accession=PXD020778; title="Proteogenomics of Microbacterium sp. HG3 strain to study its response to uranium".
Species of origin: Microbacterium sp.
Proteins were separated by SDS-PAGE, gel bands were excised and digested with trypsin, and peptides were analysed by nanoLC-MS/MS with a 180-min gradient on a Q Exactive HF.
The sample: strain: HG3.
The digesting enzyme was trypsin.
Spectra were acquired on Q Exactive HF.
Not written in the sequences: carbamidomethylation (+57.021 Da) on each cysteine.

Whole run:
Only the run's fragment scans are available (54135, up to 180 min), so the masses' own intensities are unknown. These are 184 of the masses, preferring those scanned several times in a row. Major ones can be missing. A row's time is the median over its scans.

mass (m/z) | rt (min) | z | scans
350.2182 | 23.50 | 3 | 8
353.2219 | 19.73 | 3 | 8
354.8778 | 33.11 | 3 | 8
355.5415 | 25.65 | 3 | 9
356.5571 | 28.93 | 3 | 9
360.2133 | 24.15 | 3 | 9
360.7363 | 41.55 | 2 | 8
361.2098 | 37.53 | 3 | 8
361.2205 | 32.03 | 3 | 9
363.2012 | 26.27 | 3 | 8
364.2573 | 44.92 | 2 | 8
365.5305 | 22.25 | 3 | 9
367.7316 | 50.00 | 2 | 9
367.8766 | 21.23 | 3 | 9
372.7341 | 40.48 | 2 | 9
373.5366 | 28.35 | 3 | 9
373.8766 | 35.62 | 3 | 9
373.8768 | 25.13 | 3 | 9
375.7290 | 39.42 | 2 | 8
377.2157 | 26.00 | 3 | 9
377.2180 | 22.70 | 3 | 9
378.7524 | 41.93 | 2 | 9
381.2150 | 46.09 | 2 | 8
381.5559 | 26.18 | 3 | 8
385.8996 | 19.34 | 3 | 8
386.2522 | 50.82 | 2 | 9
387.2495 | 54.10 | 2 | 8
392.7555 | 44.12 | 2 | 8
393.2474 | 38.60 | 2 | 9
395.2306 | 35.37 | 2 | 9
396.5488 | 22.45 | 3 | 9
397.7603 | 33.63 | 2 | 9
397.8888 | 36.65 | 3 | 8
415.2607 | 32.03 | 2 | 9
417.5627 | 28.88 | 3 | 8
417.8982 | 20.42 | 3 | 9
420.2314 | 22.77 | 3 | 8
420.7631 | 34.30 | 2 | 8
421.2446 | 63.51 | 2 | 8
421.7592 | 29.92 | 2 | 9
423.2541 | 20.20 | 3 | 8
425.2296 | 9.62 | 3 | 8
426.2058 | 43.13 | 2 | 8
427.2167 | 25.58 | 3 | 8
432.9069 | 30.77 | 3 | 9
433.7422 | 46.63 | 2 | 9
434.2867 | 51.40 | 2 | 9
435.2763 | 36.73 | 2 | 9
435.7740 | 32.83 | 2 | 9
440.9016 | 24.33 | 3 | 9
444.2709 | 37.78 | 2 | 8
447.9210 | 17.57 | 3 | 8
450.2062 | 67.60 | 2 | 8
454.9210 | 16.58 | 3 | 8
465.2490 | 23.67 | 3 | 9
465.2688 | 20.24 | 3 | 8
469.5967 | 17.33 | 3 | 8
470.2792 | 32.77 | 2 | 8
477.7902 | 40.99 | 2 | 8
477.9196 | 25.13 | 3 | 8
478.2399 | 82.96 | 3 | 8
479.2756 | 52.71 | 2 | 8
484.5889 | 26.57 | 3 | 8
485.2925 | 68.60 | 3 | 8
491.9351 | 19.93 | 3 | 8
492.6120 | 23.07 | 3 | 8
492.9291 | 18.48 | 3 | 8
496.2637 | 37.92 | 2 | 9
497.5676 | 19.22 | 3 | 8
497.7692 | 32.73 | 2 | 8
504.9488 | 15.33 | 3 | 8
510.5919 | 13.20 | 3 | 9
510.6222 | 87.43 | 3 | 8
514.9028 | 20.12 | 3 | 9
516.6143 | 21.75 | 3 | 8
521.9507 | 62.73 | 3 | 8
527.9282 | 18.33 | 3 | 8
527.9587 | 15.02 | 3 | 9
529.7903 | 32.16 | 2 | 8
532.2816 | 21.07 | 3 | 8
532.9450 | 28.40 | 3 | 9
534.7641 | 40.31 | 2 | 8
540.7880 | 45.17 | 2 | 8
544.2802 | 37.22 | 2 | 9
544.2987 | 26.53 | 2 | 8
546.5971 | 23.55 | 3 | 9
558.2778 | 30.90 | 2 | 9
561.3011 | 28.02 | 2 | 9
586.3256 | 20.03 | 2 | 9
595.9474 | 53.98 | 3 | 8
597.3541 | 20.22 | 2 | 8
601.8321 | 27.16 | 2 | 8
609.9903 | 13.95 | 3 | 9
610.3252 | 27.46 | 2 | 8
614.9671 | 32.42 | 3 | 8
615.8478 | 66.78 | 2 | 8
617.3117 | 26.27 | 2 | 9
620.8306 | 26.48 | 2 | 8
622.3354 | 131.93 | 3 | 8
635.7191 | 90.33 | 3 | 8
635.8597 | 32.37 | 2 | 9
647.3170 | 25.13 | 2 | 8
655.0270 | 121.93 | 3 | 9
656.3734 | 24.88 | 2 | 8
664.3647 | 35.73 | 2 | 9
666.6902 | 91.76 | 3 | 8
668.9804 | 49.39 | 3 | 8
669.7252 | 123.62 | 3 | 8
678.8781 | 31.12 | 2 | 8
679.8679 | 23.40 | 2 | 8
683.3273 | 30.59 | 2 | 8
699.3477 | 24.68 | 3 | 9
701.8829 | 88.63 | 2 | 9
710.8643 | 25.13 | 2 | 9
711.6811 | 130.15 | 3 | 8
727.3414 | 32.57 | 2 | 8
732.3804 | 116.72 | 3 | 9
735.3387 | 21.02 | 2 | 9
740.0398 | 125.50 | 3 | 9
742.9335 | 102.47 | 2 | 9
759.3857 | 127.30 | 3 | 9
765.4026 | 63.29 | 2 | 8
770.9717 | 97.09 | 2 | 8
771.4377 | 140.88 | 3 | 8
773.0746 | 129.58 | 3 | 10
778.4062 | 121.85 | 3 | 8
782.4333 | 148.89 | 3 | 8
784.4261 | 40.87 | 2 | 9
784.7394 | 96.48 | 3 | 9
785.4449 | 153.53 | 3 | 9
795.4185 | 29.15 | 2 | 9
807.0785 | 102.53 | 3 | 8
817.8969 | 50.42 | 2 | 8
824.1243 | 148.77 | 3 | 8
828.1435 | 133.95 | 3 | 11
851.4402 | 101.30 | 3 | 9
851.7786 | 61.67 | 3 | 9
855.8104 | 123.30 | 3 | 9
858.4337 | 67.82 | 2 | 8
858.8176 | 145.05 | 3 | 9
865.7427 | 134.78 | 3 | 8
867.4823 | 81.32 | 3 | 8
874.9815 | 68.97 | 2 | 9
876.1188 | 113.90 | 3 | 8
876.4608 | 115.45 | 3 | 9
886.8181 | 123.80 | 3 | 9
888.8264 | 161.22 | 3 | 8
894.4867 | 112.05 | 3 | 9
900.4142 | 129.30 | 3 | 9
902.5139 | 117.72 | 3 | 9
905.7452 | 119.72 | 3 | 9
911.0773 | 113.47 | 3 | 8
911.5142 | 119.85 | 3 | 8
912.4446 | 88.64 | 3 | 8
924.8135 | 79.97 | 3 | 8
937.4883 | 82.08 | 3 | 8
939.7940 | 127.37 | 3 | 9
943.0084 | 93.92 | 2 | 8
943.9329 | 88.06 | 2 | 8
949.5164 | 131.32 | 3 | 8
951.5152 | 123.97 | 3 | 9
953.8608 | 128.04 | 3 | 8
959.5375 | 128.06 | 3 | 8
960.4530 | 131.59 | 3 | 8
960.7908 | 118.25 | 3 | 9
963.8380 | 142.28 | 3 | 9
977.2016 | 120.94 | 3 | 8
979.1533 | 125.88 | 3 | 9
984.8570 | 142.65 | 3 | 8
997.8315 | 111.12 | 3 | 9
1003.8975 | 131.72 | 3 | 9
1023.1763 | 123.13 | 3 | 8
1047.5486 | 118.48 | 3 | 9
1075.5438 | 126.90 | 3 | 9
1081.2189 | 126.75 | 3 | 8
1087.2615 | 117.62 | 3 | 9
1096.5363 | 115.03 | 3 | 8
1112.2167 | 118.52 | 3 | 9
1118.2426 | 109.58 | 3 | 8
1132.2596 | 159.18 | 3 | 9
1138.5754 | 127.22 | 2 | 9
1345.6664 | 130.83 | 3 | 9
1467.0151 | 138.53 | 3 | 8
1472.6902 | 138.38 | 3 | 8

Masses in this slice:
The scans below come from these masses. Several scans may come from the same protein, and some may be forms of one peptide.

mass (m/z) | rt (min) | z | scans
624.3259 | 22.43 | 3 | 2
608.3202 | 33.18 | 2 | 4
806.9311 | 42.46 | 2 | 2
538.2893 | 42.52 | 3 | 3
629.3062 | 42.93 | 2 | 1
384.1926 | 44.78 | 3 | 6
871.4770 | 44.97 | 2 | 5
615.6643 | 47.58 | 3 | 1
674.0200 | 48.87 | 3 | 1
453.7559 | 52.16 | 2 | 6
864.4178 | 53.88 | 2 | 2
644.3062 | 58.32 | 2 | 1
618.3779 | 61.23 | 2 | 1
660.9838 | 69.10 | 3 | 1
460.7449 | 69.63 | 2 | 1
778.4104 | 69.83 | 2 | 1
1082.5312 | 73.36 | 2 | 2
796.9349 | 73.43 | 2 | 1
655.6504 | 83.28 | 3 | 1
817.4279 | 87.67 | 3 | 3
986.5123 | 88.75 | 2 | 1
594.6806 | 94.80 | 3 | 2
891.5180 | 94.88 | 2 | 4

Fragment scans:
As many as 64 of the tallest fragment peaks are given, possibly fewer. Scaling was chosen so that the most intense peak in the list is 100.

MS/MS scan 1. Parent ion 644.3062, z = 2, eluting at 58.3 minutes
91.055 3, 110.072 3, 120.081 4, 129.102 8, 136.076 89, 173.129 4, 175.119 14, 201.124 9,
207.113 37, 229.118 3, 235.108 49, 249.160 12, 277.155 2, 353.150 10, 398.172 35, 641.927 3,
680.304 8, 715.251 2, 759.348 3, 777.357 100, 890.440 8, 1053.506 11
Leading candidate: SFYIPSASMER [0.99]
Assignments: 777.357 is y_7; 136.076 is imm(Y); 235.108 is b_2; 207.113 is a_2; 398.172 is b_3; 175.119 is y_1; 249.160 is int(YI-CO); 1053.506 is y_9; 890.440 is y_8; 680.304 is y_6; 120.081 is imm(F); 759.348 is y_7-H2O; 277.155 is int(YI)

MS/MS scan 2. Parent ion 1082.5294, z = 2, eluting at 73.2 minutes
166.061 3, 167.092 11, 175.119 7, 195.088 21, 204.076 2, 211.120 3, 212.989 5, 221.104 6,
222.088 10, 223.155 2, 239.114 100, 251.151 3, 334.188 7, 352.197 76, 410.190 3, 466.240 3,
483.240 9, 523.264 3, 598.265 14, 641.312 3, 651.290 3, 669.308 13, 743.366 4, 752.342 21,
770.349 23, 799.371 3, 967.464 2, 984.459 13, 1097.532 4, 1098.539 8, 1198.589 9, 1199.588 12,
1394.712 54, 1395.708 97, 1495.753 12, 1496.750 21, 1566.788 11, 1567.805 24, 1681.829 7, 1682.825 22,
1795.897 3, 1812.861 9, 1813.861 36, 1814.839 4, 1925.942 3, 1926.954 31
Leading candidate: THLMDATPVTLGQEFGGYAR [0.99]
Assignments: 239.114 is b_2; 352.197 is b_3; 1394.712 is y_13; 770.349 is b_7; 1496.750 is y_14 iso1; 752.342 is b_7-H2O; 598.265 is b_5; 984.459 is y_9; 669.308 is b_6; 1495.753 is y_14; 1199.588 is y_11 iso1; 1566.788 is y_15; 1812.861 is y_17; 1198.589 is y_11; 483.240 is b_4; 175.119 is y_1; 334.188 is b_3-H2O; 1681.829 is y_16; 221.104 is b_2-H2O; 1097.532 is y_10; 211.120 is a_2; 523.264 is y_5; 651.290 is b_6-H2O; 641.312 is a_6; 466.240 is y_4; 1925.942 is y_18; 251.151 is int(HL); 799.371 is y_7; 223.155 is int(HL-CO)

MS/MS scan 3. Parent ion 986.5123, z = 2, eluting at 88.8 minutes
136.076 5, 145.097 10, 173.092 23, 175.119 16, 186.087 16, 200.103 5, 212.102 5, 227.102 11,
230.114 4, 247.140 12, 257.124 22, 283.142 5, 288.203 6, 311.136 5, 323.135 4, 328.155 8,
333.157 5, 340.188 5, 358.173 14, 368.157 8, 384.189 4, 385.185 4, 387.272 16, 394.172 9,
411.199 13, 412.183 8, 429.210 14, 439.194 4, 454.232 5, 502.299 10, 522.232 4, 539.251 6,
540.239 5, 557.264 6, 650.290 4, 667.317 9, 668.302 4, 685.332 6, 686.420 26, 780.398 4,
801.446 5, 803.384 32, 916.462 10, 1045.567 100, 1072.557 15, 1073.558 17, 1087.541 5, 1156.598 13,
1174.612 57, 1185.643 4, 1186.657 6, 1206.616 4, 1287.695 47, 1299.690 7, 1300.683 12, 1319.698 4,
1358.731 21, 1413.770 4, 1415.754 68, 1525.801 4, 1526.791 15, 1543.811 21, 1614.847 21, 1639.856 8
Leading candidate: TAGQAQGAIEPFDAIDVIR [0.99]
Assignments: 1045.567 is y_9; 1415.754 is y_13; 1174.612 is y_10; 1287.695 is y_11; 686.420 is y_6; 173.092 is b_2; 257.124 is int(AGQ); 1614.847 is y_15; 1543.811 is y_14; 1358.731 is y_12; 186.087 is int(GQ); 175.119 is y_1; 387.272 is y_3; 1526.791 is y_14-NH3; 358.173 is b_4; 429.210 is b_5; 1156.598 is y_10-H2O; 411.199 is b_5-H2O; 227.102 is int(EP); 502.299 is y_4; 145.097 is a_2; 667.317 is b_8-H2O; 412.183 is b_5-NH3; 557.264 is b_6; 288.203 is y_2; 685.332 is b_8; 540.239 is b_6-NH3; 801.446 is y_7; 200.103 is int(QA); 212.102 is b_3-H2O; 340.188 is int(IEP); 1525.801 is y_14-H2O; 230.114 is b_3; 668.302 is b_8-NH3; 385.185 is int(GQAQ); 780.398 is b_9-H2O

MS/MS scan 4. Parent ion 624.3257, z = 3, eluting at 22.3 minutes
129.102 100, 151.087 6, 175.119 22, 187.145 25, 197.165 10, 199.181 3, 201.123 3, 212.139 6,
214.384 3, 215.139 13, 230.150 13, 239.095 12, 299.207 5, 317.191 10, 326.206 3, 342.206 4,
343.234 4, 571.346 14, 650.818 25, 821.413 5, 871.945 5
Leading candidate: KTLIDPNATDEAREAAR [0.90]
Assignments: 650.818 is y_12++; 175.119 is y_1; 571.346 is b_5; 230.150 is b_2; 317.191 is y_3; 212.139 is b_2-H2O; 821.413 is y_15++; 871.945 is y_16++; 343.234 is b_3; 342.206 is int(LID); 326.206 is b_3-NH3

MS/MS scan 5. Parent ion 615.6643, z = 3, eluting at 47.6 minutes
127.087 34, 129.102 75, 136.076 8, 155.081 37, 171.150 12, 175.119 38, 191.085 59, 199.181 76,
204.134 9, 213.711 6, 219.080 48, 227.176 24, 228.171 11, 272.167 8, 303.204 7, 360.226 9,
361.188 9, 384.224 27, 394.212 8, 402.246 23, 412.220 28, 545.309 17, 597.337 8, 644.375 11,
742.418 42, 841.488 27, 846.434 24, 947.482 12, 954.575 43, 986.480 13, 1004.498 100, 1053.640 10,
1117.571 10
Leading candidate: M[+15.9949]ATEETLVLVKPDGVAR [0.90]
Assignments: 1004.498 is b_9; 191.085 is a_2; 219.080 is b_2; 954.575 is y_9; 742.418 is y_7; 175.119 is y_1; 155.081 is b_2-CH4SO; 841.488 is y_8; 402.246 is y_4; 986.480 is b_9-H2O; 228.171 is int(VK); 1053.640 is y_10
Further peaks fit a co-eluting peptide: ILGTSDVALADR [z=2] - 227.176 is b_2; 545.309 is y_5; 644.375 is y_6; 846.434 is y_8; 947.482 is y_9

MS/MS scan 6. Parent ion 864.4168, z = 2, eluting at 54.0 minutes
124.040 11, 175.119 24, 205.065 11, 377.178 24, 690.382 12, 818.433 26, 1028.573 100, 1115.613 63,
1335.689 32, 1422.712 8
Leading candidate: GM[+15.9949]TSGYSPIGATIVSDR [0.99]
Assignments: 1028.573 is y_10; 1115.613 is y_11; 1335.689 is y_13; 818.433 is y_8; 175.119 is y_1; 377.178 is y_3; 690.382 is y_6; 205.065 is b_2; 1422.712 is y_14

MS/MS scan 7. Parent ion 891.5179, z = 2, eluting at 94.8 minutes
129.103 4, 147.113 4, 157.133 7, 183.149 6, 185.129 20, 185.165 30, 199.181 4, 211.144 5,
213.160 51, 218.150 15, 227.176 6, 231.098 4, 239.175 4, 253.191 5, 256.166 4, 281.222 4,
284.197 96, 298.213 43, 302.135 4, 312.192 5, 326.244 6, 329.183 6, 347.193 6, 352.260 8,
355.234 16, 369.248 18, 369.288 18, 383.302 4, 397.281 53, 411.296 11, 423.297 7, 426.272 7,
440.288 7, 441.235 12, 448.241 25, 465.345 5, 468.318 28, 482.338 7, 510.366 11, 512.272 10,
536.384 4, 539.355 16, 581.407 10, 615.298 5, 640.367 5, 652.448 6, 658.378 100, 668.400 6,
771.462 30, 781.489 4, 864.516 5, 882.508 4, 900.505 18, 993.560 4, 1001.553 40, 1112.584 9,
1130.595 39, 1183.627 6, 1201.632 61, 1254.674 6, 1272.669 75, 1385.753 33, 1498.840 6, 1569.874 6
Leading candidate: VIALLAAETELPITEAK [0.99]
Assignments: 658.378 is y_6; 284.197 is b_3; 1272.669 is y_12; 1201.632 is y_11; 397.281 is b_4; 213.160 is b_2; 298.213 is int(IAL); 1001.553 is y_9; 1130.595 is y_10; 1385.753 is y_13; 771.462 is y_7; 185.165 is a_2; 448.241 is y_4; 185.129 is int(IA); 369.288 is a_4; 369.248 is int(ALLA); 900.505 is y_8; 218.150 is y_2; 441.235 is int(TELP); 411.296 is int(IALL); 510.366 is b_5; 581.407 is b_6; 512.272 is int(PITEA); 1112.584 is y_10-H2O; 157.133 is int(IA-CO); 347.193 is y_3; 1498.840 is y_14; 227.176 is int(LL); 1183.627 is y_11-H2O; 1569.874 is y_15; 329.183 is y_3-H2O; 183.149 is int(LP-CO); 211.144 is int(LP); 864.516 is b_9-H2O; 640.367 is y_6-H2O; 312.192 is int(PIT); 231.098 is int(ET); 256.166 is int(LAA); 129.103 is y_1-H2O; 199.181 is int(LL-CO); 302.135 is int(AET); 781.489 is b_8; 882.508 is p-H2O++; 147.113 is y_1; 993.560 is b_10-H2O

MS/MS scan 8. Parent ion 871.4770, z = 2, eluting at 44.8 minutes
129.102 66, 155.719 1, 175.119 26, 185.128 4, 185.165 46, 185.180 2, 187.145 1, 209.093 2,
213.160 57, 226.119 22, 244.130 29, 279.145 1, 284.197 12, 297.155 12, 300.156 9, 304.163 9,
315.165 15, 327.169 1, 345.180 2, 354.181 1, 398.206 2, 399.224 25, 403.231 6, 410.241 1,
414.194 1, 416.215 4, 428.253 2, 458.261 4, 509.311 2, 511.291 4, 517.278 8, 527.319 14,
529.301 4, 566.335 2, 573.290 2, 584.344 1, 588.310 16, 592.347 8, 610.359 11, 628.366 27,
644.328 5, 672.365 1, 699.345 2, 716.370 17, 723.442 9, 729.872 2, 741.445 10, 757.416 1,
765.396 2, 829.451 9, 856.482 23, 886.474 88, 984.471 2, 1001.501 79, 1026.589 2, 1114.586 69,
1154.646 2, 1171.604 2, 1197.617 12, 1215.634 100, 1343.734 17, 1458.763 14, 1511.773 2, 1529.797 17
Leading candidate: VLADKTIDGLQANVER [0.95]
Assignments: 1215.634 is y_11; 886.474 is y_8; 1001.501 is y_9; 1114.586 is y_10; 213.160 is b_2; 185.165 is a_2; 244.130 is int(DK); 628.366 is b_6; 175.119 is y_1; 399.224 is b_4; 856.482 is b_8; 716.370 is y_6; 1529.797 is y_14; 1343.734 is y_12; 588.310 is y_5; 315.165 is int(ADK); 1458.763 is y_13; 527.319 is b_5; 284.197 is b_3; 1197.617 is y_11-H2O; 610.359 is b_6-H2O; 741.445 is b_7; 829.451 is y_7; 300.156 is int(LAD); 723.442 is b_7-H2O; 304.163 is y_2; 517.278 is y_4; 403.231 is y_3; 416.215 is int(ADKT); 185.128 is int(LA); 458.261 is int(DKTI); 984.471 is y_9-NH3; 428.253 is int(LADK); 729.872 is y_13++; 699.345 is y_6-NH3; 765.396 is y_14++; 1511.773 is y_14-H2O; 1154.646 is b_11; 509.311 is b_5-H2O; 1026.589 is b_10; 672.365 is y_12++

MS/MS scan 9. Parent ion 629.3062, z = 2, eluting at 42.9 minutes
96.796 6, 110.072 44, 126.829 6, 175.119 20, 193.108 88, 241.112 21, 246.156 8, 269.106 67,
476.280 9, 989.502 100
Leading candidate: HMPFGPDSLTR [0.90]
Assignments: 989.502 is y_9; 269.106 is b_2; 110.072 is imm(H); 241.112 is a_2; 175.119 is y_1; 476.280 is y_4

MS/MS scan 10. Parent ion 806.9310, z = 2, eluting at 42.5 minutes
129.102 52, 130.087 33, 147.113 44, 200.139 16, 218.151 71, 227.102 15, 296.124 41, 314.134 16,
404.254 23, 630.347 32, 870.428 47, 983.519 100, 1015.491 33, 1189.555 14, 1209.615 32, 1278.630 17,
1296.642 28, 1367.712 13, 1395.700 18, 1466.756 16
Leading candidate: VADALREDIPESVAK [0.90]
Assignments: 983.519 is b_9; 218.151 is y_2; 129.102 is y_1-H2O; 870.428 is b_8; 147.113 is y_1; 296.124 is int(PES-H2O); 130.087 is y_1-NH3; 630.347 is y_6; 1209.615 is b_11; 1296.642 is b_12; 404.254 is y_4; 1395.700 is b_13; 1278.630 is b_12-H2O; 200.139 is y_2-H2O; 314.134 is int(PES); 1466.756 is b_14; 227.102 is int(PE); 1367.712 is a_13

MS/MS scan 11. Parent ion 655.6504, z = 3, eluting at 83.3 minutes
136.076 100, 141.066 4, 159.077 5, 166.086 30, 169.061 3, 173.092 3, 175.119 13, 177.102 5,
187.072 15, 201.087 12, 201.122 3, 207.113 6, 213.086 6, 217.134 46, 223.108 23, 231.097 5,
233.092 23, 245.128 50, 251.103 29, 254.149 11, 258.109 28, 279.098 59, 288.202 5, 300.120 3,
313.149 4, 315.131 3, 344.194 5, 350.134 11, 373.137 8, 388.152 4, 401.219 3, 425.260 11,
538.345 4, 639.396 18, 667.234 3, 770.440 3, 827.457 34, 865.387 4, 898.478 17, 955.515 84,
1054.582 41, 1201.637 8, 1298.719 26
Leading candidate: YDAEGMPFVGAGMTLHLR [0.99]
Assignments: 136.076 is imm(Y); 955.515 is y_9; 279.098 is b_2; 245.128 is int(PF); 217.134 is int(PF-CO); 1054.582 is y_10; 827.457 is y_7; 251.103 is a_2; 258.109 is int(AEG); 1298.719 is y_12; 639.396 is y_5; 898.478 is y_8; 187.072 is int(DA); 175.119 is y_1; 201.087 is int(AE); 350.134 is b_3; 425.260 is y_3; 373.137 is int(DAEG); 1201.637 is y_11; 288.202 is y_2; 159.077 is int(DA-CO); 344.194 is int(PFV); 538.345 is y_4; 667.234 is b_6; 770.440 is y_6; 401.219 is int(PFVG); 173.092 is int(AE-CO)

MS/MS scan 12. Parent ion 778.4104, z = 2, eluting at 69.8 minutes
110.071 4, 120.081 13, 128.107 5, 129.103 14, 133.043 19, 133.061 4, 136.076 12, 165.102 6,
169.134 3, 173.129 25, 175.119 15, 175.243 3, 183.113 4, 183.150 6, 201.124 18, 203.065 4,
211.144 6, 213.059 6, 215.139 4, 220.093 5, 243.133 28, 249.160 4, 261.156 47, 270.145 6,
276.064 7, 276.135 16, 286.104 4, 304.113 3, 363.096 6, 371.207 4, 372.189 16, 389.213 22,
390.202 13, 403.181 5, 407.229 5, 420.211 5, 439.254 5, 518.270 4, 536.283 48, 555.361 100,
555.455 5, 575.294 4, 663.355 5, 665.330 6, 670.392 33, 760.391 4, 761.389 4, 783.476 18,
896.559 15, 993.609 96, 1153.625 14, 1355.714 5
Leading candidate: VTSDCPLIDPALVR [0.99]
Assignments: 555.361 is y_5; 993.609 is y_9; 670.392 is y_6; 173.129 is a_2; 133.043 is imm(C(cam)); 201.124 is b_2; 783.476 is y_7; 175.119 is y_1; 896.559 is y_8; 1153.625 is y_10; 276.064 is int(DC); 183.150 is int(PL-CO); 270.145 is b_3-H2O; 211.144 is int(PL); 363.096 is int(SDC); 439.254 is int(PLID); 403.181 is b_4; 1355.714 is y_12; 183.113 is b_2-H2O; 203.065 is int(SD); 286.104 is int(TSD-H2O); 304.113 is int(TSD)

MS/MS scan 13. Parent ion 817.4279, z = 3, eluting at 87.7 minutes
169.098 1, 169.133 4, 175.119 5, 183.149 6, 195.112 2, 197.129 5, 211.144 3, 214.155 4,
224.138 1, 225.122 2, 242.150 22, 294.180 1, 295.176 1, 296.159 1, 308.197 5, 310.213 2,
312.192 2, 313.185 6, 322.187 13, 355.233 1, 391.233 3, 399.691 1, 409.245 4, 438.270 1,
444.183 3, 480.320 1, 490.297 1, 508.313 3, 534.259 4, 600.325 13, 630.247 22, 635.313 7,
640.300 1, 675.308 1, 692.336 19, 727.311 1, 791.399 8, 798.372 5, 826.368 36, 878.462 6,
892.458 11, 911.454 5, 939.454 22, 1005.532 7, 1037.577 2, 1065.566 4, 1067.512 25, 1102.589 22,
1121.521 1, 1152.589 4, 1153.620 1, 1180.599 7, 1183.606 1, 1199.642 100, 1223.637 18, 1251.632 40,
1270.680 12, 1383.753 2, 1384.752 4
Leading candidate: ADDRGDPVIQLAPPLTVGPSEFR [0.99]
Assignments: 1199.642 is y_11; 1251.632 is b_12; 826.368 is b_8; 1067.512 is b_10; 242.150 is int(IQ); 630.247 is b_6; 939.454 is b_9; 1102.589 is y_10; 692.336 is y_6; 1223.637 is a_12; 600.325 is y_11++; 322.187 is y_2; 1270.680 is y_12; 892.458 is y_8; 791.399 is y_7; 635.313 is y_5; 1180.599 is b_11; 1005.532 is y_9; 313.185 is int(QLA); 183.149 is int(PL-CO); 308.197 is int(PPL); 197.129 is int(PV); 798.372 is a_8; 175.119 is y_1; 911.454 is a_9; 409.245 is int(PPLT); 534.259 is b_10++; 214.155 is int(IQ-CO); 169.133 is int(PV-CO); 211.144 is int(PL); 444.183 is int(DDRG); 508.313 is int(PPLTV); 310.213 is int(PVI); 195.112 is int(PP); 312.192 is int(PLT); 1383.753 is y_13; 294.180 is int(PLT-H2O); 355.233 is int(IQL); 169.098 is int(AP); 675.308 is y_6-NH3; 438.270 is int(PVIQ)

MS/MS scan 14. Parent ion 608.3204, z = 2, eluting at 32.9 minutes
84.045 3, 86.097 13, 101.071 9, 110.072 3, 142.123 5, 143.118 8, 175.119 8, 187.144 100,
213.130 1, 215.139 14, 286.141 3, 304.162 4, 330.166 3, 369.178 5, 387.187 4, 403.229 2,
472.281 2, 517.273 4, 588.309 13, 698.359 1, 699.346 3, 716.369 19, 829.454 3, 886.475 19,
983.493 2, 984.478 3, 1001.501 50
Compared with scan 8, the neutral mass is about 526.31 Da lighter. Shared peaks include scan 8's y_2, y_3, y_4, y_5, y_6, y_7, y_8 and y_9. Moved by the same mass: that scan's b_7 to 215.139 (b_2 here), b_8 to 330.166 (b_3 here).
Leading candidate: TIDGLQANVER [0.95]
Assignments: 187.144 is a_2; 1001.501 is y_9; 886.475 is y_8; 716.369 is y_6; 215.139 is b_2; 86.097 is imm(L/I); 588.309 is y_5; 101.071 is imm(Q); 175.119 is y_1; 369.178 is b_4-H2O; 517.273 is y_4; 387.187 is b_4; 304.162 is y_2; 829.454 is y_7; 984.478 is y_9-NH3; 286.141 is int(IDG); 330.166 is b_3; 699.346 is y_6-NH3; 84.045 is imm(E-H2O); 983.493 is y_9-H2O; 403.229 is y_3; 698.359 is y_6-H2O

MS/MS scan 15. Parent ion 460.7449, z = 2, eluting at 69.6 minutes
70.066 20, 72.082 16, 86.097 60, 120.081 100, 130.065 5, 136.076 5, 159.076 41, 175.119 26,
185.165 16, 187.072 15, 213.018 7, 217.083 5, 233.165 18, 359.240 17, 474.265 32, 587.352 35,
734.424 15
Leading candidate: DAFLDLAR [0.99]
Assignments: 120.081 is imm(F); 86.097 is imm(L/I); 159.076 is a_2; 587.352 is y_5; 474.265 is y_4; 175.119 is y_1; 359.240 is y_3; 734.424 is y_6; 187.072 is b_2

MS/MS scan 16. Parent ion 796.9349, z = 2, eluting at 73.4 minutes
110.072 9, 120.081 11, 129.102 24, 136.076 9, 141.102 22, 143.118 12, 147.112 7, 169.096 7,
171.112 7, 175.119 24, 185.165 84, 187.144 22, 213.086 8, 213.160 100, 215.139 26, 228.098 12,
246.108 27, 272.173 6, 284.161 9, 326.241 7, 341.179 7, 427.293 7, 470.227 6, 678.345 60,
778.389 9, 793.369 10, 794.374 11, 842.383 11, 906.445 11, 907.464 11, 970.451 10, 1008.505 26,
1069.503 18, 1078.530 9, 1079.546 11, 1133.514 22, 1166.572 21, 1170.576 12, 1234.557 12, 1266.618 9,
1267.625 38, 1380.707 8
Leading candidate: VIITSATIDPESFAK as its M+1 isotope [0.90]
Assignments: 213.160 is b_2; 185.165 is a_2; 678.345 is y_6; 1267.625 is y_12 iso1; 215.139 is int(IT); 129.102 is y_1-H2O; 187.144 is int(IT-CO); 120.081 is imm(F); 794.374 is y_7 iso1; 906.445 is y_8; 793.369 is y_7; 1266.618 is y_12; 1078.530 is y_10; 213.086 is int(DP); 326.241 is b_3; 147.112 is y_1; 427.293 is b_4

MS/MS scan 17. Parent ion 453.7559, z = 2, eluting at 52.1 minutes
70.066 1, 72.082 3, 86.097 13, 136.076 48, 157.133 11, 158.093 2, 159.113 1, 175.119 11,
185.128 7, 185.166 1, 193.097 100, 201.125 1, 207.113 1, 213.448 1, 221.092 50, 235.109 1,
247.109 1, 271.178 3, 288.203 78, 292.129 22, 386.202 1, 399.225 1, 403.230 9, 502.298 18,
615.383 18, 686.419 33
Leading candidate: GYALVDIR [0.99]
Assignments: 193.097 is a_2; 288.203 is y_2; 221.092 is b_2; 136.076 is imm(Y); 686.419 is y_6; 292.129 is b_3; 502.298 is y_4; 615.383 is y_5; 86.097 is imm(L/I); 175.119 is y_1; 157.133 is int(AL-CO); 403.230 is y_3; 185.128 is int(AL); 271.178 is y_2-NH3; 72.082 is imm(V); 158.093 is y_1-NH3; 399.225 is int(ALVD); 386.202 is y_3-NH3; 235.109 is int(YA); 207.113 is int(YA-CO)

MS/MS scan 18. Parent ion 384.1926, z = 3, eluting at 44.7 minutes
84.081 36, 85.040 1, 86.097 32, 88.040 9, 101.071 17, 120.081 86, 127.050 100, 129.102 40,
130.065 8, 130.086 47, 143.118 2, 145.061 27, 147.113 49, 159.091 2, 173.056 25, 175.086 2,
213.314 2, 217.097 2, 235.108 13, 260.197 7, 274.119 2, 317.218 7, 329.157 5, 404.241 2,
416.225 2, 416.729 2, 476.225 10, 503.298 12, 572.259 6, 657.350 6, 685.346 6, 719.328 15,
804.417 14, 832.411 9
Leading candidate: GDFGRDWGLK [0.99]
Assignments: 120.081 is imm(F); 147.113 is y_1; 130.086 is y_1-NH3; 129.102 is y_1-H2O; 84.081 is imm(K-NH3); 86.097 is imm(L/I); 145.061 is a_2; 173.056 is b_2; 503.298 is y_4; 476.225 is int(DFGR); 88.040 is imm(D); 260.197 is y_2; 317.218 is y_3; 329.157 is int(GRD); 159.091 is imm(W); 416.225 is y_7++

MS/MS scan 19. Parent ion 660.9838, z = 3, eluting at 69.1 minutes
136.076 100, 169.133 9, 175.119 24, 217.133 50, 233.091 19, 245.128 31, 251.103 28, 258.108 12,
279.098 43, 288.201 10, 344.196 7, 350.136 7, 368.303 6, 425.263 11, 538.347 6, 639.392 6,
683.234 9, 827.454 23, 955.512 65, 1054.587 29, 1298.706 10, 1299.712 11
Compared with scan 11, this peptide measures about 16.00 Da heavier. Recurring here: that scan's y_2, y_3, y_4, y_5, y_7, y_9, y_10 and y_12. Shifted by that mass: that scan's b_6 to 683.234.
Leading candidate: YDAEGM[+15.9949]PFVGAGMTLHLR [0.99]
Assignments: 136.076 is imm(Y); 955.512 is y_9; 217.133 is int(PF-CO); 279.098 is b_2; 245.128 is int(PF); 1054.587 is y_10; 251.103 is a_2; 175.119 is y_1; 827.454 is y_7; 258.108 is int(AEG); 425.263 is y_3; 1299.712 is y_12 iso1; 288.201 is y_2; 1298.706 is y_12; 683.234 is b_6; 350.136 is b_3; 344.196 is int(PFV); 538.347 is y_4; 639.392 is y_5

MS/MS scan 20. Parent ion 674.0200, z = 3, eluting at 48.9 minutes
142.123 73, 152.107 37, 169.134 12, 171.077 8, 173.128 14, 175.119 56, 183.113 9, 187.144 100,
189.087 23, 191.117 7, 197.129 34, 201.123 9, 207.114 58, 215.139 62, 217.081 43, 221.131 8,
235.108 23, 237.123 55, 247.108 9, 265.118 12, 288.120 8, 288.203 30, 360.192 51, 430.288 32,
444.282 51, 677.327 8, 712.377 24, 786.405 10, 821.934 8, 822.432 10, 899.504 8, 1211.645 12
Leading candidate: LTYAGNTASLEGLPSDRVR [0.90]
Assignments: 187.144 is a_2; 215.139 is b_2; 207.114 is int(YA-CO); 175.119 is y_1; 237.123 is int(TY-CO); 360.192 is b_3-H2O; 197.129 is b_2-H2O; 430.288 is y_3; 712.377 is y_6-NH3; 235.108 is int(YA); 173.128 is int(SL-CO); 265.118 is int(TY); 1211.645 is y_11-NH3; 822.432 is y_16++ iso1; 786.405 is y_15++; 247.108 is int(TY-H2O); 201.123 is int(SL); 183.113 is int(SL-H2O); 821.934 is y_16++; 899.504 is y_8

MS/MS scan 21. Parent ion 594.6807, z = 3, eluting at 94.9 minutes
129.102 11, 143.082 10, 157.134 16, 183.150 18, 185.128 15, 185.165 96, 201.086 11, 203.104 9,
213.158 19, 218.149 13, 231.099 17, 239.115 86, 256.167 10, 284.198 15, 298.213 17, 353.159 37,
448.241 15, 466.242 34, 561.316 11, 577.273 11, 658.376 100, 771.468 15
Same neutral mass as scan 7, at another charge and at about the same time. The peaks in common include scan 7's b_2, b_3, y_2, y_4, y_6 and y_7.
Leading candidate: VIALLAAETELPITEAK [0.90]
Assignments: 658.376 is y_6; 185.165 is a_2; 213.158 is b_2; 298.213 is int(IAL); 231.099 is int(ET); 157.134 is int(IA-CO); 771.468 is y_7; 284.198 is b_3; 185.128 is int(IA); 448.241 is y_4; 218.149 is y_2; 129.102 is y_1-H2O; 561.316 is y_5; 201.086 is int(AE); 256.167 is int(LAA); 143.082 is int(AA); 203.104 is int(ET-CO)

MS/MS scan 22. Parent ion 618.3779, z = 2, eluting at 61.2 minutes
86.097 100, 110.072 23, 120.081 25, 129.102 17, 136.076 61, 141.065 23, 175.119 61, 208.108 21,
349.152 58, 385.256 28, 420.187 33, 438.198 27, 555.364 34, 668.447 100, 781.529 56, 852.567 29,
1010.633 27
Leading candidate: QPGTAIIAVPLR [0.99]
Assignments: 86.097 is imm(L/I); 668.447 is y_6; 175.119 is y_1; 781.529 is y_7; 555.364 is y_5; 852.567 is y_8; 385.256 is y_3; 438.198 is b_5-NH3; 1010.633 is y_10; 208.108 is b_2-H2O

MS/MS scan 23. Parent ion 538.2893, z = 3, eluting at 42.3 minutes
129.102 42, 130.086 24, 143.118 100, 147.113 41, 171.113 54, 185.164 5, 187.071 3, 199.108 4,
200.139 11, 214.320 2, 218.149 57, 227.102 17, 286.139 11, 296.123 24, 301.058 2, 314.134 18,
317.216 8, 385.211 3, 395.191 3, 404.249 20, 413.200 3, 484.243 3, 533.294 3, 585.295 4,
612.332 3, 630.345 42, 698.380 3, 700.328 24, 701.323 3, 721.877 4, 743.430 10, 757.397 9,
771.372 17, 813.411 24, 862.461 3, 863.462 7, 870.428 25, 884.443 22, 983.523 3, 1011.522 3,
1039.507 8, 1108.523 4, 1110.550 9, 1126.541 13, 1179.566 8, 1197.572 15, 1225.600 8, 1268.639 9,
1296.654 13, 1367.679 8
Same neutral mass as scan 10, at another charge and at about the same time. Recurring here: scan 10's b_8, b_9, b_12, y_1, y_2, y_4 and y_6.
Leading candidate: VADALREDIPESVAK [0.99]
Assignments: 143.118 is a_2; 218.149 is y_2; 171.113 is b_2; 129.102 is y_1-H2O; 630.345 is y_6; 147.113 is y_1; 870.428 is b_8; 130.086 is y_1-NH3; 296.123 is int(PES-H2O); 404.249 is y_4; 314.134 is int(PES); 227.102 is int(PE); 1296.654 is b_12; 200.139 is y_2-H2O; 286.139 is b_3; 743.430 is y_7; 757.397 is y_14++; 1268.639 is a_12; 317.216 is y_3; 199.108 is int(PE-CO); 721.877 is y_13++; 187.071 is int(AD); 983.523 is b_9; 484.243 is int(PESVA); 533.294 is y_5; 413.200 is int(PESV); 612.332 is y_6-H2O

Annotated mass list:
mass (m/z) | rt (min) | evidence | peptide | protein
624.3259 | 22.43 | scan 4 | KTLIDPNATDEAREAAR | -
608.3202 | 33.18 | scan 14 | TIDGLQANVER | fumC
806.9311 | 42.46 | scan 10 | VADALREDIPESVAK | -
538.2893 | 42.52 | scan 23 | VADALREDIPESVAK | -
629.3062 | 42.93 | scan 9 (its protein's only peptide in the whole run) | HMPFGPDSLTR | Mrp/NBP35 family ATP-binding protein (A0ACD4B2Y5) (rests on one peptide)
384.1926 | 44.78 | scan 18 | GDFGRDWGLK | ndk
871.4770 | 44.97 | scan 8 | VLADKTIDGLQANVER | fumC
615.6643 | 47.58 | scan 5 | M[+15.9949]ATEETLVLVKPDGVAR | ndk
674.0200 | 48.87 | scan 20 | LTYAGNTASLEGLPSDRVR | -
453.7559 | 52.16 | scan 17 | GYALVDIR | ndk
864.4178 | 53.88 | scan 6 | GM[+15.9949]TSGYSPIGATIVSDR | Aspartate aminotransferase family protein (A0ACD4B3P0)
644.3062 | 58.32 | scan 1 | SFYIPSASMER | lepB
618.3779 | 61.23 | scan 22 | QPGTAIIAVPLR | Na+/H+ antiporter subunit E (A0ACD4B6K7)
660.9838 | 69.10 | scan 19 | YDAEGM[+15.9949]PFVGAGMTLHLR | DUF1990 domain-containing protein (A0A4Y4B5R6)
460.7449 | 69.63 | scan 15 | DAFLDLAR | -
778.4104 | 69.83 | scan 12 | VTSDCPLIDPALVR | -
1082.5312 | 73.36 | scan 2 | THLMDATPVTLGQEFGGYAR | fumC
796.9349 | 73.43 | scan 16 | VIITSATIDPESFAK as its M+1 isotope | hrpA
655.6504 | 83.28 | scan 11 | YDAEGMPFVGAGMTLHLR | DUF1990 domain-containing protein (A0A4Y4B5R6)
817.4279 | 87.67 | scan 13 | ADDRGDPVIQLAPPLTVGPSEFR | Aspartate aminotransferase family protein (A0ACD4B3P0)
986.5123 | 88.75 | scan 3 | TAGQAQGAIEPFDAIDVIR | -
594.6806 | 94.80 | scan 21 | VIALLAAETELPITEAK | fumC
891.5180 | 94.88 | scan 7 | VIALLAAETELPITEAK | fumC

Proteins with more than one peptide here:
- Scans 2, 7, 8, 14 and 21: 4 peptides of Fumarate hydratase class II (fumC, A0AAD3X3T4, Microbacterium maritypicum). These scans cover residues 183-202, 242-258 and 378-393 of its 464 residues.
- Scans 5, 17 and 18: 3 peptides of Nucleoside-diphosphate kinase (ndk, A0ACD4BAJ8, Microbacterium maritypicum). These scans cover residues 1-17, 31-38 and 105-114 of its 138 residues.
- Scans 6 and 13: 2 peptides of Aspartate aminotransferase family protein (NMQ05_13265, A0ACD4B3P0, Microbacterium maritypicum). These scans cover residues 295-311 and 425-447 of its 464 residues.